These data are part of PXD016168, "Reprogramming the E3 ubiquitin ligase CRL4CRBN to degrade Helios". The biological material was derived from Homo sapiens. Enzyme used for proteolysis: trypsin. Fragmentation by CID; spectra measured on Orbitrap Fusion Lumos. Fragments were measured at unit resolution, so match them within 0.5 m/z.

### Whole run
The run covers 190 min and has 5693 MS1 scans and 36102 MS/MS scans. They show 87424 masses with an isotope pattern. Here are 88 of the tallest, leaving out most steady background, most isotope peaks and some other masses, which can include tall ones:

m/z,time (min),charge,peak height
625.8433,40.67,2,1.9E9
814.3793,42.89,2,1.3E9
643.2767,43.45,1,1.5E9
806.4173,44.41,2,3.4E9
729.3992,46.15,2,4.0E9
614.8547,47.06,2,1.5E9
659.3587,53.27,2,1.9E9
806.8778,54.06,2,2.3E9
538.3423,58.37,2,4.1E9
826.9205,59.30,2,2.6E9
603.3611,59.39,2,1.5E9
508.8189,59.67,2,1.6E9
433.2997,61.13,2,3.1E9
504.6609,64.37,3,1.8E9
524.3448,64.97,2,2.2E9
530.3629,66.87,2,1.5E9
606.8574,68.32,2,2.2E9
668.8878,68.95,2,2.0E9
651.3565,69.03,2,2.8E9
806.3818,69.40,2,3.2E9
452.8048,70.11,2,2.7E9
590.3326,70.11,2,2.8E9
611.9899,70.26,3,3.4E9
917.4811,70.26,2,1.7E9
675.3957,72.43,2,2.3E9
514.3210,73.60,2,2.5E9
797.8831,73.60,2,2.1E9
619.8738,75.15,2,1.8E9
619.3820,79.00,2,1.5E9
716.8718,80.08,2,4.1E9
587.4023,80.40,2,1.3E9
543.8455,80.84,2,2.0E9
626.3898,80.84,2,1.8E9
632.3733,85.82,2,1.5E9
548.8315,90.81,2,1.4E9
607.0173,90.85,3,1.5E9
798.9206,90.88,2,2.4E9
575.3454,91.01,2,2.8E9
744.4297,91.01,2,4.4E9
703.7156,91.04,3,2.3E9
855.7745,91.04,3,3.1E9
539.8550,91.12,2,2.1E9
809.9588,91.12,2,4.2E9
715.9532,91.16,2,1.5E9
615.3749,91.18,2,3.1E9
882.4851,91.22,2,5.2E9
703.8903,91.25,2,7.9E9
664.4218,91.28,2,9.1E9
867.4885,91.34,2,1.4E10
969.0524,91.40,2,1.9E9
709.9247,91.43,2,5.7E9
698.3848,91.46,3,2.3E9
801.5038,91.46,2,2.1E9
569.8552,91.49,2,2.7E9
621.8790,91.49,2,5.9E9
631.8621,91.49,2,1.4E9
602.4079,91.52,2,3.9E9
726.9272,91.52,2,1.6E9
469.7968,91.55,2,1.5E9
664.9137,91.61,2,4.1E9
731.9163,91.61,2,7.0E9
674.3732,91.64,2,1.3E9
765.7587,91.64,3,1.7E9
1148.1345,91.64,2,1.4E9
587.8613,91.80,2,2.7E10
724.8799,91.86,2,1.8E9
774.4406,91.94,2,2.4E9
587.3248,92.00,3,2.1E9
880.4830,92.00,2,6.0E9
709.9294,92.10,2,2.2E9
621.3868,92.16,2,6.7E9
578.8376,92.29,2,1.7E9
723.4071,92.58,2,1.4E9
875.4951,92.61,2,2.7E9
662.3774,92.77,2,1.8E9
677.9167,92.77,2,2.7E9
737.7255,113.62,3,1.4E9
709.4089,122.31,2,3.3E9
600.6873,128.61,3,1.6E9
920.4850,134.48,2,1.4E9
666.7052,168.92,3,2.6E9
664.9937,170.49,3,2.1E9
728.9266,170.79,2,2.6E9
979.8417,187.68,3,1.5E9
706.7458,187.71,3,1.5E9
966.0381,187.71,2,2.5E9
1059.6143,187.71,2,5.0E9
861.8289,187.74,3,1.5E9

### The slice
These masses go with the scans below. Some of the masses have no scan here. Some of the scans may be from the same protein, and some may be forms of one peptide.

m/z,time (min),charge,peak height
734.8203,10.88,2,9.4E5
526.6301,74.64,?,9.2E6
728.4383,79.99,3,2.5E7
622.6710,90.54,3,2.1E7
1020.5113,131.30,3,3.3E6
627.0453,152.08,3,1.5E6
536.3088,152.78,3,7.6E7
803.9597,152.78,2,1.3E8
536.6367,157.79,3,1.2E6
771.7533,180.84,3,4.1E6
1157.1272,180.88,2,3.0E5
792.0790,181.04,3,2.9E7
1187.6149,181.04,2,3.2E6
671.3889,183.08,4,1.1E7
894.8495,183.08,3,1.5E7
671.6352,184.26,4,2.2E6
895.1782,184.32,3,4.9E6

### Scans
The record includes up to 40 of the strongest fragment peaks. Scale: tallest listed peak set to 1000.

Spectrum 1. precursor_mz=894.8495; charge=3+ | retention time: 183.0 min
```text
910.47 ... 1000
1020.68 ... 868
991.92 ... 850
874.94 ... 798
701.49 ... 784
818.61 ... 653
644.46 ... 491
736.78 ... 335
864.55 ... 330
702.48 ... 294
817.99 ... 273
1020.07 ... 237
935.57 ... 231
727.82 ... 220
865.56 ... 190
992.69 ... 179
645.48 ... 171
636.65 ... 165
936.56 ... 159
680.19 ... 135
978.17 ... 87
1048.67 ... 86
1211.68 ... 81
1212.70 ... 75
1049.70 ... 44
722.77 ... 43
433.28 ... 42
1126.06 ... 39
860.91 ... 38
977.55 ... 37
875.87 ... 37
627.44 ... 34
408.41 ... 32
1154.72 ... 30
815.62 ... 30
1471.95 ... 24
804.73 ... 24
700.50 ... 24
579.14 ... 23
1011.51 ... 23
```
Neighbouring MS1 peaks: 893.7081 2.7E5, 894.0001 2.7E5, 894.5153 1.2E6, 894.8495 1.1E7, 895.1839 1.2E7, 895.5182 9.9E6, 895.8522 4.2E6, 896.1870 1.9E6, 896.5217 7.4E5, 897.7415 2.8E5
Proposed sequence: (+229.16)-K(+229.16)LDIVEDSIYIAYGPNGK(+229.16)
Probability correct: 99%
From: RNA-binding protein 12 (RBM12, Q9NTZ6)
Annotated peaks:
```text
910.47 ... 1000 "b12(2+)"
1020.68 ... 868 "none"
991.92 ... 850 "b13(2+) or y16(2+)"
874.94 ... 798 "b11(2+)"
701.49 ... 784 "y5"
818.61 ... 653 "none"
644.46 ... 491 "y4"
736.78 ... 335 "b9(2+)"
864.55 ... 330 "y6"
702.48 ... 294 "y5 isotope"
817.99 ... 273 "b10(2+)"
1020.07 ... 237 "b14(2+)"
935.57 ... 231 "y7"
727.82 ... 220 "b9-18(2+) or b9-17(2+)"
865.56 ... 190 "y6 isotope"
992.69 ... 179 "none"
645.48 ... 171 "y4 isotope"
636.65 ... 165 "b7(2+)"
936.56 ... 159 "y7 isotope"
680.19 ... 135 "b8(2+)"
978.17 ... 87 "none"
1048.67 ... 86 "y8"
1211.68 ... 81 "y9"
1212.70 ... 75 "y9 isotope"
1049.70 ... 44 "y8 isotope"
722.77 ... 43 "none"
433.28 ... 42 "y2"
1126.06 ... 39 "none"
860.91 ... 38 "none"
977.55 ... 37 "none"
875.87 ... 37 "none"
627.44 ... 34 "y4-17"
408.41 ... 32 "b3(2+)"
1154.72 ... 30 "none"
815.62 ... 30 "b3"
1471.95 ... 24 "b9"
804.73 ... 24 "none"
700.50 ... 24 "b2"
579.14 ... 23 "b6(2+)"
1011.51 ... 23 "none"
```

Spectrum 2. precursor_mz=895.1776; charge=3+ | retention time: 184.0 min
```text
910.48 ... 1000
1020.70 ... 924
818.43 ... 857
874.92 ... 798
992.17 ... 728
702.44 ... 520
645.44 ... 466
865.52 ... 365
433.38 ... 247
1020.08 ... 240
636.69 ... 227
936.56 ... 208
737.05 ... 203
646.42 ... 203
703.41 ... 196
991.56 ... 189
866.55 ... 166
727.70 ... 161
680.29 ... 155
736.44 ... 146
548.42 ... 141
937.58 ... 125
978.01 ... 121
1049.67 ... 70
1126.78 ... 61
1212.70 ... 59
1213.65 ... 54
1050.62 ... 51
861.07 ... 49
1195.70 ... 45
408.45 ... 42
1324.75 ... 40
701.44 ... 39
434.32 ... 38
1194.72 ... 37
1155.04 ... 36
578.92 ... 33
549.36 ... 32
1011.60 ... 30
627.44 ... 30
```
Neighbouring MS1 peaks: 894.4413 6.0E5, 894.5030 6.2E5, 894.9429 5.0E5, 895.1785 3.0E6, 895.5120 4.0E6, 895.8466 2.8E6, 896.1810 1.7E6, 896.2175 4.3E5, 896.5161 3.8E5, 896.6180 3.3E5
Compared with scan 1, the neutral mass is about 0.98 Da heavier. The peaks in common include that scan's b7(2+), b8(2+), b9(2+), b10(2+), b11(2+), b12(2+), b14(2+) and y2.
Proposed sequence: (+229.16)-K(+229.16)LDIVEDSIYIAYGPN(+0.98)GK(+229.16)
Probability correct: 95%
From: RNA-binding protein 12 (RBM12, Q9NTZ6)
Annotated peaks:
```text
910.48 ... 1000 "b12(2+)"
1020.70 ... 924 "none"
818.43 ... 857 "b10(2+)"
874.92 ... 798 "b11(2+)"
992.17 ... 728 "none"
702.44 ... 520 "y5"
645.44 ... 466 "y4"
865.52 ... 365 "y6"
433.38 ... 247 "y2"
1020.08 ... 240 "b14(2+)"
636.69 ... 227 "b7(2+)"
936.56 ... 208 "y7"
737.05 ... 203 "none"
646.42 ... 203 "y4 isotope"
703.41 ... 196 "y5 isotope"
991.56 ... 189 "b13(2+)"
866.55 ... 166 "y6 isotope"
727.70 ... 161 "b9-18(2+)"
680.29 ... 155 "b8(2+)"
736.44 ... 146 "b9(2+)"
548.42 ... 141 "y3"
937.58 ... 125 "y7 isotope"
978.01 ... 121 "none"
1049.67 ... 70 "y8"
1126.78 ... 61 "none"
1212.70 ... 59 "y9"
1213.65 ... 54 "y9 isotope"
1050.62 ... 51 "y8 isotope"
861.07 ... 49 "none"
1195.70 ... 45 "y9-17"
408.45 ... 42 "b3(2+)"
1324.75 ... 40 "none"
701.44 ... 39 "none"
434.32 ... 38 "y2 isotope"
1194.72 ... 37 "none"
1155.04 ... 36 "none"
578.92 ... 33 "b6(2+)"
549.36 ... 32 "y3 isotope"
1011.60 ... 30 "none"
627.44 ... 30 "y4-18"
```

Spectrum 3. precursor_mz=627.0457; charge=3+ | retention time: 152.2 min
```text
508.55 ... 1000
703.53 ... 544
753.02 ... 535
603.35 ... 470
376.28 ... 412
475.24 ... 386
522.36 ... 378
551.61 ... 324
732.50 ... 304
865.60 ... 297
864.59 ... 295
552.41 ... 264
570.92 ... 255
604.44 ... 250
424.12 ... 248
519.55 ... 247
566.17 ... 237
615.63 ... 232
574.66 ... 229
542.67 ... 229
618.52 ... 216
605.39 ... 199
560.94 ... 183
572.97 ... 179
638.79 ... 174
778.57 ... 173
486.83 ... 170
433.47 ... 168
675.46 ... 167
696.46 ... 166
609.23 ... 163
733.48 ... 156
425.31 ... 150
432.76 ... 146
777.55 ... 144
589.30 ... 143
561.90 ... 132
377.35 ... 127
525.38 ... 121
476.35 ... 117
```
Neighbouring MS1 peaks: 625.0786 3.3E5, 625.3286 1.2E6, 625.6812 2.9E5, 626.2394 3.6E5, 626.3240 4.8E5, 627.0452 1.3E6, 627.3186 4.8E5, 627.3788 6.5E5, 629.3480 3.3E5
Proposed sequence: (+229.16)-LAHILSPWGAEVK(+229.16)
Probability correct: 99%
From: Poly [ADP-ribose] polymerase 1 (PARP1, P09874)
Annotated peaks:
```text
508.55 ... 1000 "y7(2+)"
703.53 ... 544 "none"
753.02 ... 535 "none"
603.35 ... 470 "b9(2+)"
376.28 ... 412 "y1"
475.24 ... 386 "y2"
522.36 ... 378 "none"
551.61 ... 324 "none"
732.50 ... 304 "y5"
865.60 ... 297 "none"
864.59 ... 295 "b6"
552.41 ... 264 "none"
570.92 ... 255 "none"
604.44 ... 250 "y3"
424.12 ... 248 "none"
519.55 ... 247 "none"
566.17 ... 237 "none"
615.63 ... 232 "none"
574.66 ... 229 "b8(2+)"
542.67 ... 229 "none"
618.52 ... 216 "none"
605.39 ... 199 "none"
560.94 ... 183 "none"
572.97 ... 179 "none"
638.79 ... 174 "none"
778.57 ... 173 "none"
486.83 ... 170 "none"
433.47 ... 168 "none"
675.46 ... 167 "y4"
696.46 ... 166 "none"
609.23 ... 163 "none"
733.48 ... 156 "none"
425.31 ... 150 "none"
432.76 ... 146 "b6(2+)"
777.55 ... 144 "b5"
589.30 ... 143 "none"
561.90 ... 132 "none"
377.35 ... 127 "y1 isotope"
525.38 ... 121 "none"
476.35 ... 117 "y2 isotope"
```

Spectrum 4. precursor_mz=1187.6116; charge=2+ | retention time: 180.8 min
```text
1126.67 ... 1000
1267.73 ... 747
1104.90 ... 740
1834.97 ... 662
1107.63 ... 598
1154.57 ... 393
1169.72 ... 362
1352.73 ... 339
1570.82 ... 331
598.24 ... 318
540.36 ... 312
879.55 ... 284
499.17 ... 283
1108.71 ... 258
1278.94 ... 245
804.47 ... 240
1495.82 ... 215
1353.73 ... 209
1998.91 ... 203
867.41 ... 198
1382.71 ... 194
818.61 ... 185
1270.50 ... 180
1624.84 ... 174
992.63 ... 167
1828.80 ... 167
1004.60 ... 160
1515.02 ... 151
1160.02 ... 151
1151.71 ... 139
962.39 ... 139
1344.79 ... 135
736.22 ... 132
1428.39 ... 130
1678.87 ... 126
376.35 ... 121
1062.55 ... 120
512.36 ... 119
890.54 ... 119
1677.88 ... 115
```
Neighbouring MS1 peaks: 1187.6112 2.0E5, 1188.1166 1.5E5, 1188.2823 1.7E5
Proposed sequence: (+229.16)-FYPLEIDYGQDEEAVK(+229.16)
Probability correct: 99%
From: Poly [ADP-ribose] polymerase 1 (PARP1, P09874)
Annotated peaks:
```text
1126.67 ... 1000 "none"
1267.73 ... 747 "y9"
1104.90 ... 740 "none"
1834.97 ... 662 "y14"
1107.63 ... 598 "b7"
1154.57 ... 393 "none"
1169.72 ... 362 "none"
1352.73 ... 339 "none"
1570.82 ... 331 "b11"
598.24 ... 318 "none"
540.36 ... 312 "b2"
879.55 ... 284 "b5"
499.17 ... 283 "none"
1108.71 ... 258 "b7 isotope"
1278.94 ... 245 "none"
804.47 ... 240 "y5"
1495.82 ... 215 "y11"
1353.73 ... 209 "none"
1998.91 ... 203 "b15"
867.41 ... 198 "none"
1382.71 ... 194 "y10"
818.61 ... 185 "none"
1270.50 ... 180 "none"
1624.84 ... 174 "y12"
992.63 ... 167 "b6"
1828.80 ... 167 "b13"
1004.60 ... 160 "none"
1515.02 ... 151 "none"
1160.02 ... 151 "none"
1151.71 ... 139 "none"
962.39 ... 139 "none"
1344.79 ... 135 "none"
736.22 ... 132 "none"
1428.39 ... 130 "none"
1678.87 ... 126 "none"
376.35 ... 121 "y1"
1062.55 ... 120 "none"
512.36 ... 119 "a2"
890.54 ... 119 "none"
1677.88 ... 115 "none"
```

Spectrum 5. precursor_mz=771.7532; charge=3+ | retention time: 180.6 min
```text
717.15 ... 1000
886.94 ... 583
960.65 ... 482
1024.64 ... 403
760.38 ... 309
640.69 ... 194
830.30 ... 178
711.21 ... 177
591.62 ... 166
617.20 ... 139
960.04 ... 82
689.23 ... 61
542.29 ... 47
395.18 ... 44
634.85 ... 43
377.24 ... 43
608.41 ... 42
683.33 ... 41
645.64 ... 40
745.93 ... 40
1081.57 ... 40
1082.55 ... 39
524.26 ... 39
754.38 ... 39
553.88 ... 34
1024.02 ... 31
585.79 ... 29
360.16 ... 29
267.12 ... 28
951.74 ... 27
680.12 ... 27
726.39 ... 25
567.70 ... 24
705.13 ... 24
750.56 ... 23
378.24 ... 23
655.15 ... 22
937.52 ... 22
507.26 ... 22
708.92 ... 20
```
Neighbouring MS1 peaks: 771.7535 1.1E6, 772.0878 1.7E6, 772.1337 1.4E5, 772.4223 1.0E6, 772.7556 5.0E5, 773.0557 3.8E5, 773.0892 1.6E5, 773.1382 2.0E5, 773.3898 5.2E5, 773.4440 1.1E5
Proposed sequence: (+229.16)-VIVQHPETVGSGPQLFQTF
Probability correct: 99%
From: BTB/POZ domain-containing protein KCTD3 (KCTD3, Q9Y597) (or a close relative)
Annotated peaks:
```text
717.15 ... 1000 "b12(2+)"
886.94 ... 583 "y16(2+) or b15(2+)"
960.65 ... 482 "none"
1024.64 ... 403 "none"
760.38 ... 309 "none"
640.69 ... 194 "none"
830.30 ... 178 "b14(2+)"
711.21 ... 177 "none"
591.62 ... 166 "none"
617.20 ... 139 "b9(2+)"
960.04 ... 82 "b16(2+)"
689.23 ... 61 "none"
542.29 ... 47 "y4"
395.18 ... 44 "y3"
634.85 ... 43 "none"
377.24 ... 43 "y3-18"
608.41 ... 42 "none"
683.33 ... 41 "none"
645.64 ... 40 "b10(2+)"
745.93 ... 40 "none"
1081.57 ... 40 "y10"
1082.55 ... 39 "none"
524.26 ... 39 "y4-18"
754.38 ... 39 "none"
553.88 ... 34 "none"
1024.02 ... 31 "b17(2+)"
585.79 ... 29 "none"
360.16 ... 29 "none"
267.12 ... 28 "y2"
951.74 ... 27 "none"
680.12 ... 27 "none"
726.39 ... 25 "none"
567.70 ... 24 "none"
705.13 ... 24 "none"
750.56 ... 23 "none"
378.24 ... 23 "none"
655.15 ... 22 "none"
937.52 ... 22 "y8"
507.26 ... 22 "none"
708.92 ... 20 "none"
```

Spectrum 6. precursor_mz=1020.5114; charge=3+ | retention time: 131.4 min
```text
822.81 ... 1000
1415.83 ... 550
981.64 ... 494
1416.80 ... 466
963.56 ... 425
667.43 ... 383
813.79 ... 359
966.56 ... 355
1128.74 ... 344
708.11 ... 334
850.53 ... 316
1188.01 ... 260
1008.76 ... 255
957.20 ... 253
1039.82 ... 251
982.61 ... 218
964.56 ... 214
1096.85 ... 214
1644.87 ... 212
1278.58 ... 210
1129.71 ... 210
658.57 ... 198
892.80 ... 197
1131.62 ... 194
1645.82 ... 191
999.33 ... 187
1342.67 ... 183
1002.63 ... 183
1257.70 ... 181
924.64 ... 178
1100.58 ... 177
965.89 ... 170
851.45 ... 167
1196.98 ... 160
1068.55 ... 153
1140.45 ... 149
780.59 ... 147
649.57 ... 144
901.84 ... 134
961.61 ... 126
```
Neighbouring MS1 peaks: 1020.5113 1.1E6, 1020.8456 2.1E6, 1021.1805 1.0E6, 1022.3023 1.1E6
Proposed sequence: none found

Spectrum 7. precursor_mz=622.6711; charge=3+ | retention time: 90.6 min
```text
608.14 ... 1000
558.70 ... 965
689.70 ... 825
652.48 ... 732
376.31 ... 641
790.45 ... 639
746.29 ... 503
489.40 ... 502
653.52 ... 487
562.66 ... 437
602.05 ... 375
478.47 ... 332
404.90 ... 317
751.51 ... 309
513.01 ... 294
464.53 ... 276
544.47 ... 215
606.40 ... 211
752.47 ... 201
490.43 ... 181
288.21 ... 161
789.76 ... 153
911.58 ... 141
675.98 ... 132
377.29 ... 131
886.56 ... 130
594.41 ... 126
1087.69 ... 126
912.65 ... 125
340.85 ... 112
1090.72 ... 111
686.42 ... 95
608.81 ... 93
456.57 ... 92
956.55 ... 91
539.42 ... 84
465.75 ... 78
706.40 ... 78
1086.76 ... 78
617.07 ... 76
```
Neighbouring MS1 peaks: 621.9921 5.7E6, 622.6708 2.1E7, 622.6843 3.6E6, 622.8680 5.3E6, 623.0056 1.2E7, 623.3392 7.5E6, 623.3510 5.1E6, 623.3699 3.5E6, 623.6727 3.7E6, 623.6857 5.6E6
Proposed sequence: (+229.16)-SPHEAGFC(+57.02)VYLK(+229.16)
Probability correct: 99%
From: RNA-binding protein 12 (RBM12, Q9NTZ6)
Annotated peaks:
```text
608.14 ... 1000 "b9(2+)"
558.70 ... 965 "y7(2+) or b8(2+)"
689.70 ... 825 "b10(2+)"
652.48 ... 732 "y3"
376.31 ... 641 "y1"
790.45 ... 639 "b6-18"
746.29 ... 503 "b11(2+)"
489.40 ... 502 "y2"
653.52 ... 487 "none"
562.66 ... 437 "none"
602.05 ... 375 "none"
478.47 ... 332 "b7(2+)"
404.90 ... 317 "b6(2+)"
751.51 ... 309 "y4"
513.01 ... 294 "none"
464.53 ... 276 "none"
544.47 ... 215 "none"
606.40 ... 211 "none"
752.47 ... 201 "none"
490.43 ... 181 "y2 isotope"
288.21 ... 161 "none"
789.76 ... 153 "none"
911.58 ... 141 "y5"
675.98 ... 132 "none"
377.29 ... 131 "y1 isotope"
886.56 ... 130 "none"
594.41 ... 126 "none"
1087.69 ... 126 "none"
912.65 ... 125 "none"
340.85 ... 112 "b4(2+)"
1090.72 ... 111 "none"
686.42 ... 95 "none"
608.81 ... 93 "none"
456.57 ... 92 "y5(2+)"
956.55 ... 91 "none"
539.42 ... 84 "none"
465.75 ... 78 "none"
706.40 ... 78 "none"
1086.76 ... 78 "none"
617.07 ... 76 "precursor-18(3+)"
```

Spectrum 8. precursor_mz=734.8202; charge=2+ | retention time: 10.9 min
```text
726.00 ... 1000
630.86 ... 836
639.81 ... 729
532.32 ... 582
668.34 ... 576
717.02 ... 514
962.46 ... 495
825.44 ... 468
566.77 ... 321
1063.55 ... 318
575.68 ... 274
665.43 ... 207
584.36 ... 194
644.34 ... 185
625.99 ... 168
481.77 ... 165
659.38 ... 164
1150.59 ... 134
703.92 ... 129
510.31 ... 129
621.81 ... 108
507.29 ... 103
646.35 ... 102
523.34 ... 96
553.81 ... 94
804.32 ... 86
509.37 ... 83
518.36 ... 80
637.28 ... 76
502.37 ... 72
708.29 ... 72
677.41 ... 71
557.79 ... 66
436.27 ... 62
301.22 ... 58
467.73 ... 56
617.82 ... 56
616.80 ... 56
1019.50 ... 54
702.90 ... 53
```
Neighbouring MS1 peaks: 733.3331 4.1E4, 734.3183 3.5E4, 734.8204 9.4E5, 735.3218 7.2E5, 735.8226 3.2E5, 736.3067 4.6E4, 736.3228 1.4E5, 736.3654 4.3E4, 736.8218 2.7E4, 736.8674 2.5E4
Proposed sequence: (+229.16)-SANYC(+57.02)HTSQGD
Probability correct: 99%
From: Poly [ADP-ribose] polymerase 1 (PARP1, P09874)
Annotated peaks:
```text
726.00 ... 1000 "precursor-18(2+)"
630.86 ... 836 "none"
639.81 ... 729 "b9(2+)"
532.32 ... 582 "b7(2+) or y9-18(2+)"
668.34 ... 576 "b10(2+)"
717.02 ... 514 "none"
962.46 ... 495 "b6"
825.44 ... 468 "b5"
566.77 ... 321 "none"
1063.55 ... 318 "b7"
575.68 ... 274 "none"
665.43 ... 207 "b4"
584.36 ... 194 "none"
644.34 ... 185 "y6"
625.99 ... 168 "none"
481.77 ... 165 "b6(2+)"
659.38 ... 164 "none"
1150.59 ... 134 "b8"
703.92 ... 129 "none"
510.31 ... 129 "none"
621.81 ... 108 "none"
507.29 ... 103 "y5"
646.35 ... 102 "none"
523.34 ... 96 "none"
553.81 ... 94 "none"
804.32 ... 86 "y7"
509.37 ... 83 "none"
518.36 ... 80 "none"
637.28 ... 76 "a4"
502.37 ... 72 "b3"
708.29 ... 72 "none"
677.41 ... 71 "none"
557.79 ... 66 "none"
436.27 ... 62 "none"
301.22 ... 58 "y3-18"
467.73 ... 56 "none"
617.82 ... 56 "none"
616.80 ... 56 "none"
1019.50 ... 54 "none"
702.90 ... 53 "none"
```

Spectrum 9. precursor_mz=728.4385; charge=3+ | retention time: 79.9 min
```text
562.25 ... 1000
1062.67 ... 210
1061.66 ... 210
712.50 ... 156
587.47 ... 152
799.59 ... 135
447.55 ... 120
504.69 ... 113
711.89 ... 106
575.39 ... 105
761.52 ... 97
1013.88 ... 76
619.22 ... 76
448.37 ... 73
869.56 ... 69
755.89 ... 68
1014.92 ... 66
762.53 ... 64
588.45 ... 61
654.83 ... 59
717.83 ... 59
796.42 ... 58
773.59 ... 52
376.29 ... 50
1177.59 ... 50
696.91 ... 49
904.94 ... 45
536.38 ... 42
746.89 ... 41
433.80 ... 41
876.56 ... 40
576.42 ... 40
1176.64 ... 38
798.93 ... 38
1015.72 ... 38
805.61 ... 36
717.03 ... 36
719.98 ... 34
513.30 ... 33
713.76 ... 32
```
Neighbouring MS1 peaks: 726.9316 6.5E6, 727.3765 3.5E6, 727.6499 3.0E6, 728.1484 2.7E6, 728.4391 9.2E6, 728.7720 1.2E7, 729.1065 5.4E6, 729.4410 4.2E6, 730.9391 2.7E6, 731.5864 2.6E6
Proposed sequence: (+229.16)-K(+229.16)PPLLN(+0.98)NADSVQAK(+229.16)
Probability correct: 85%
Other possibilities: (+229.16)-K(+229.16)PPLLNN(+0.98)ADSVQAK(+229.16) (10%)
The fragments leave the site open.
From: Poly [ADP-ribose] polymerase 1 (PARP1, P09874)
Annotated peaks (best match):
```text
562.25 ... 1000 "b6(2+)"
1062.67 ... 210 "none"
1061.66 ... 210 "y8"
712.50 ... 156 "none"
587.47 ... 152 "b1"
799.59 ... 135 "none"
447.55 ... 120 "none"
504.69 ... 113 "b5(2+)"
711.89 ... 106 "b9(2+)"
575.39 ... 105 "y3"
761.52 ... 97 "y5"
1013.88 ... 76 "none"
619.22 ... 76 "none"
448.37 ... 73 "none"
869.56 ... 69 "none"
755.89 ... 68 "none"
1014.92 ... 66 "none"
762.53 ... 64 "none"
588.45 ... 61 "b1 isotope"
654.83 ... 59 "none"
717.83 ... 59 "none"
796.42 ... 58 "none"
773.59 ... 52 "none"
376.29 ... 50 "y1"
1177.59 ... 50 "none"
696.91 ... 49 "none"
904.94 ... 45 "none"
536.38 ... 42 "none"
746.89 ... 41 "none"
433.80 ... 41 "none"
876.56 ... 40 "y6"
576.42 ... 40 "y3 isotope"
1176.64 ... 38 "y9"
798.93 ... 38 "y13(2+)"
1015.72 ... 38 "none"
805.61 ... 36 "none"
717.03 ... 36 "none"
719.98 ... 34 "none"
513.30 ... 33 "none"
713.76 ... 32 "none"
```

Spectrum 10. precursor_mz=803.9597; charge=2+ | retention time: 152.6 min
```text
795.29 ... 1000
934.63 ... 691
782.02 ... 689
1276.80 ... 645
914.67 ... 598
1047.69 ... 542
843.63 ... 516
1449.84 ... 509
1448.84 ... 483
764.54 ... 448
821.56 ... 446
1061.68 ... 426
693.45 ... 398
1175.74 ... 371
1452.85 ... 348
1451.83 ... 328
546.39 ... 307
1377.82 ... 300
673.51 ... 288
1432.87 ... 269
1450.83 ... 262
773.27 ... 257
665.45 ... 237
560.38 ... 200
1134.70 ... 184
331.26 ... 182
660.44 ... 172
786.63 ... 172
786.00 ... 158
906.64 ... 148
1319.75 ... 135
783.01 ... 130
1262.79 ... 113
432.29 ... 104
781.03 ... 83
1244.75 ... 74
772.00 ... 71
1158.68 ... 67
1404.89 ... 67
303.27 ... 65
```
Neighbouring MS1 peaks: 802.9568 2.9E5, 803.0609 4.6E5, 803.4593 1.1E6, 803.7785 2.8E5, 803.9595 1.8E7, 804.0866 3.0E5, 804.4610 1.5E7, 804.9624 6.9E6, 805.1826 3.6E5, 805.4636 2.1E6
Proposed sequence: (+229.16)-TTNFAGILSQGLR
Probability correct: 99%
From: Poly [ADP-ribose] polymerase 1 (PARP1, P09874)
Annotated peaks:
```text
795.29 ... 1000 "precursor-18(2+)"
934.63 ... 691 "b7"
782.02 ... 689 "none"
1276.80 ... 645 "y12"
914.67 ... 598 "y9"
1047.69 ... 542 "b8"
843.63 ... 516 "y8"
1449.84 ... 509 "none"
1448.84 ... 483 "none"
764.54 ... 448 "b5"
821.56 ... 446 "b6"
1061.68 ... 426 "y10"
693.45 ... 398 "b4"
1175.74 ... 371 "y11"
1452.85 ... 348 "none"
1451.83 ... 328 "none"
546.39 ... 307 "b3"
1377.82 ... 300 "none"
673.51 ... 288 "y6"
1432.87 ... 269 "b12"
1450.83 ... 262 "none"
773.27 ... 257 "none"
665.45 ... 237 "a4"
560.38 ... 200 "y5"
1134.70 ... 184 "b9"
331.26 ... 182 "b1"
660.44 ... 172 "none"
786.63 ... 172 "y7"
786.00 ... 158 "none"
906.64 ... 148 "a7"
1319.75 ... 135 "b11"
783.01 ... 130 "none"
1262.79 ... 113 "b10"
432.29 ... 104 "b2"
781.03 ... 83 "none"
1244.75 ... 74 "b10-18"
772.00 ... 71 "none"
1158.68 ... 67 "y11-17"
1404.89 ... 67 "a12"
303.27 ... 65 "a1"
```

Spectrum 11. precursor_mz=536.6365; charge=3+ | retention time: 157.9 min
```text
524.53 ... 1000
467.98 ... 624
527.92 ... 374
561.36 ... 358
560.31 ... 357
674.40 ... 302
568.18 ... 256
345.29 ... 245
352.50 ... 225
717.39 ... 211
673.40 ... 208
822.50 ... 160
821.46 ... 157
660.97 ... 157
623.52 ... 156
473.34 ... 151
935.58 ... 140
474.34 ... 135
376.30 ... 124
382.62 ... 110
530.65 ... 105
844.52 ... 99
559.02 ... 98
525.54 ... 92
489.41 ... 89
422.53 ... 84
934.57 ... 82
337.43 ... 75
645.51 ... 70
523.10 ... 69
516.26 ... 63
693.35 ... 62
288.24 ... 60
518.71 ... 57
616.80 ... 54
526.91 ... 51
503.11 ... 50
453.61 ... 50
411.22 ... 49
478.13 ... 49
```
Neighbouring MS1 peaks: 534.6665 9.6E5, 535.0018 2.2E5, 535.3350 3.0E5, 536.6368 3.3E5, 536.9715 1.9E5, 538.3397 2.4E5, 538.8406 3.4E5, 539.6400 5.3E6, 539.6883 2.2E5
Against scan 10, the neutral mass is about 0.98 Da heavier. Recurring here: that scan's b4, b6 and b7.
Proposed sequence: (+229.16)-TTNFAGILSQ(+0.98)GLR
Probability correct: 85%
From: Poly [ADP-ribose] polymerase 1 (PARP1, P09874)
Annotated peaks:
```text
524.53 ... 1000 "b8(2+)"
467.98 ... 624 "b7(2+)"
527.92 ... 374 "none"
561.36 ... 358 "y5"
560.31 ... 357 "none"
674.40 ... 302 "y6"
568.18 ... 256 "b9(2+)"
345.29 ... 245 "y3"
352.50 ... 225 "none"
717.39 ... 211 "b12(2+)"
673.40 ... 208 "none"
822.50 ... 160 "none"
821.46 ... 157 "b6"
660.97 ... 157 "b11(2+)"
623.52 ... 156 "b10-18(2+)"
473.34 ... 151 "none"
935.58 ... 140 "none"
474.34 ... 135 "y4"
376.30 ... 124 "none"
382.62 ... 110 "none"
530.65 ... 105 "precursor-18(3+)"
844.52 ... 99 "y8"
559.02 ... 98 "b9-18(2+)"
525.54 ... 92 "none"
489.41 ... 89 "none"
422.53 ... 84 "none"
934.57 ... 82 "b7"
337.43 ... 75 "none"
645.51 ... 70 "none"
523.10 ... 69 "none"
516.26 ... 63 "none"
693.35 ... 62 "b4"
288.24 ... 60 "y2"
518.71 ... 57 "none"
616.80 ... 54 "none"
526.91 ... 51 "none"
503.11 ... 50 "none"
453.61 ... 50 "none"
411.22 ... 49 "b6(2+)"
478.13 ... 49 "none"
```

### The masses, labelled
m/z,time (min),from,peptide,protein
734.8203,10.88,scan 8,(+229.16)-SANYC(+57.02)HTSQGD,PARP1
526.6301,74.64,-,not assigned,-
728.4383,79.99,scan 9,(+229.16)-K(+229.16)PPLLN(+0.98)NADSVQAK(+229.16) (site uncertain),PARP1
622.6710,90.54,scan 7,(+229.16)-SPHEAGFC(+57.02)VYLK(+229.16),RBM12
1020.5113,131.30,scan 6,not assigned,-
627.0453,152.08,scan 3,(+229.16)-LAHILSPWGAEVK(+229.16),PARP1
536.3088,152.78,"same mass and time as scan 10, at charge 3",(+229.16)-TTNFAGILSQGLR,PARP1
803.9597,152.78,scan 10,(+229.16)-TTNFAGILSQGLR,PARP1
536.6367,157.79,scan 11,(+229.16)-TTNFAGILSQ(+0.98)GLR,PARP1
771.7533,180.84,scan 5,(+229.16)-VIVQHPETVGSGPQLFQTF,KCTD3 (or a close relative)
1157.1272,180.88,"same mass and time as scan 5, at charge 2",(+229.16)-VIVQHPETVGSGPQLFQTF,KCTD3 (or a close relative)
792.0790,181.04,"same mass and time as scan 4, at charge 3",(+229.16)-FYPLEIDYGQDEEAVK(+229.16),PARP1
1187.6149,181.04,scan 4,(+229.16)-FYPLEIDYGQDEEAVK(+229.16),PARP1
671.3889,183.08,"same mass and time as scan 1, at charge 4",(+229.16)-K(+229.16)LDIVEDSIYIAYGPNGK(+229.16),RBM12
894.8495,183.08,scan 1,(+229.16)-K(+229.16)LDIVEDSIYIAYGPNGK(+229.16),RBM12
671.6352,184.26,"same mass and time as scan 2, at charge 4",(+229.16)-K(+229.16)LDIVEDSIYIAYGPN(+0.98)GK(+229.16),RBM12
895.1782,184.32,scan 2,(+229.16)-K(+229.16)LDIVEDSIYIAYGPN(+0.98)GK(+229.16),RBM12

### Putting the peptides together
- Scans 1, 2 and 7: 2 peptides of RNA-binding protein 12 (RBM12, Q9NTZ6). These scans cover residues 424-435 and 452-469 of its 932 residues.
- Scans 3, 4, 8, 9, 10 and 11: 5 peptides of Poly [ADP-ribose] polymerase 1 (PARP1, P09874). These scans cover residues 474-486, 638-653, 748-761, 866-878 and 904-914 of its 1014 residues.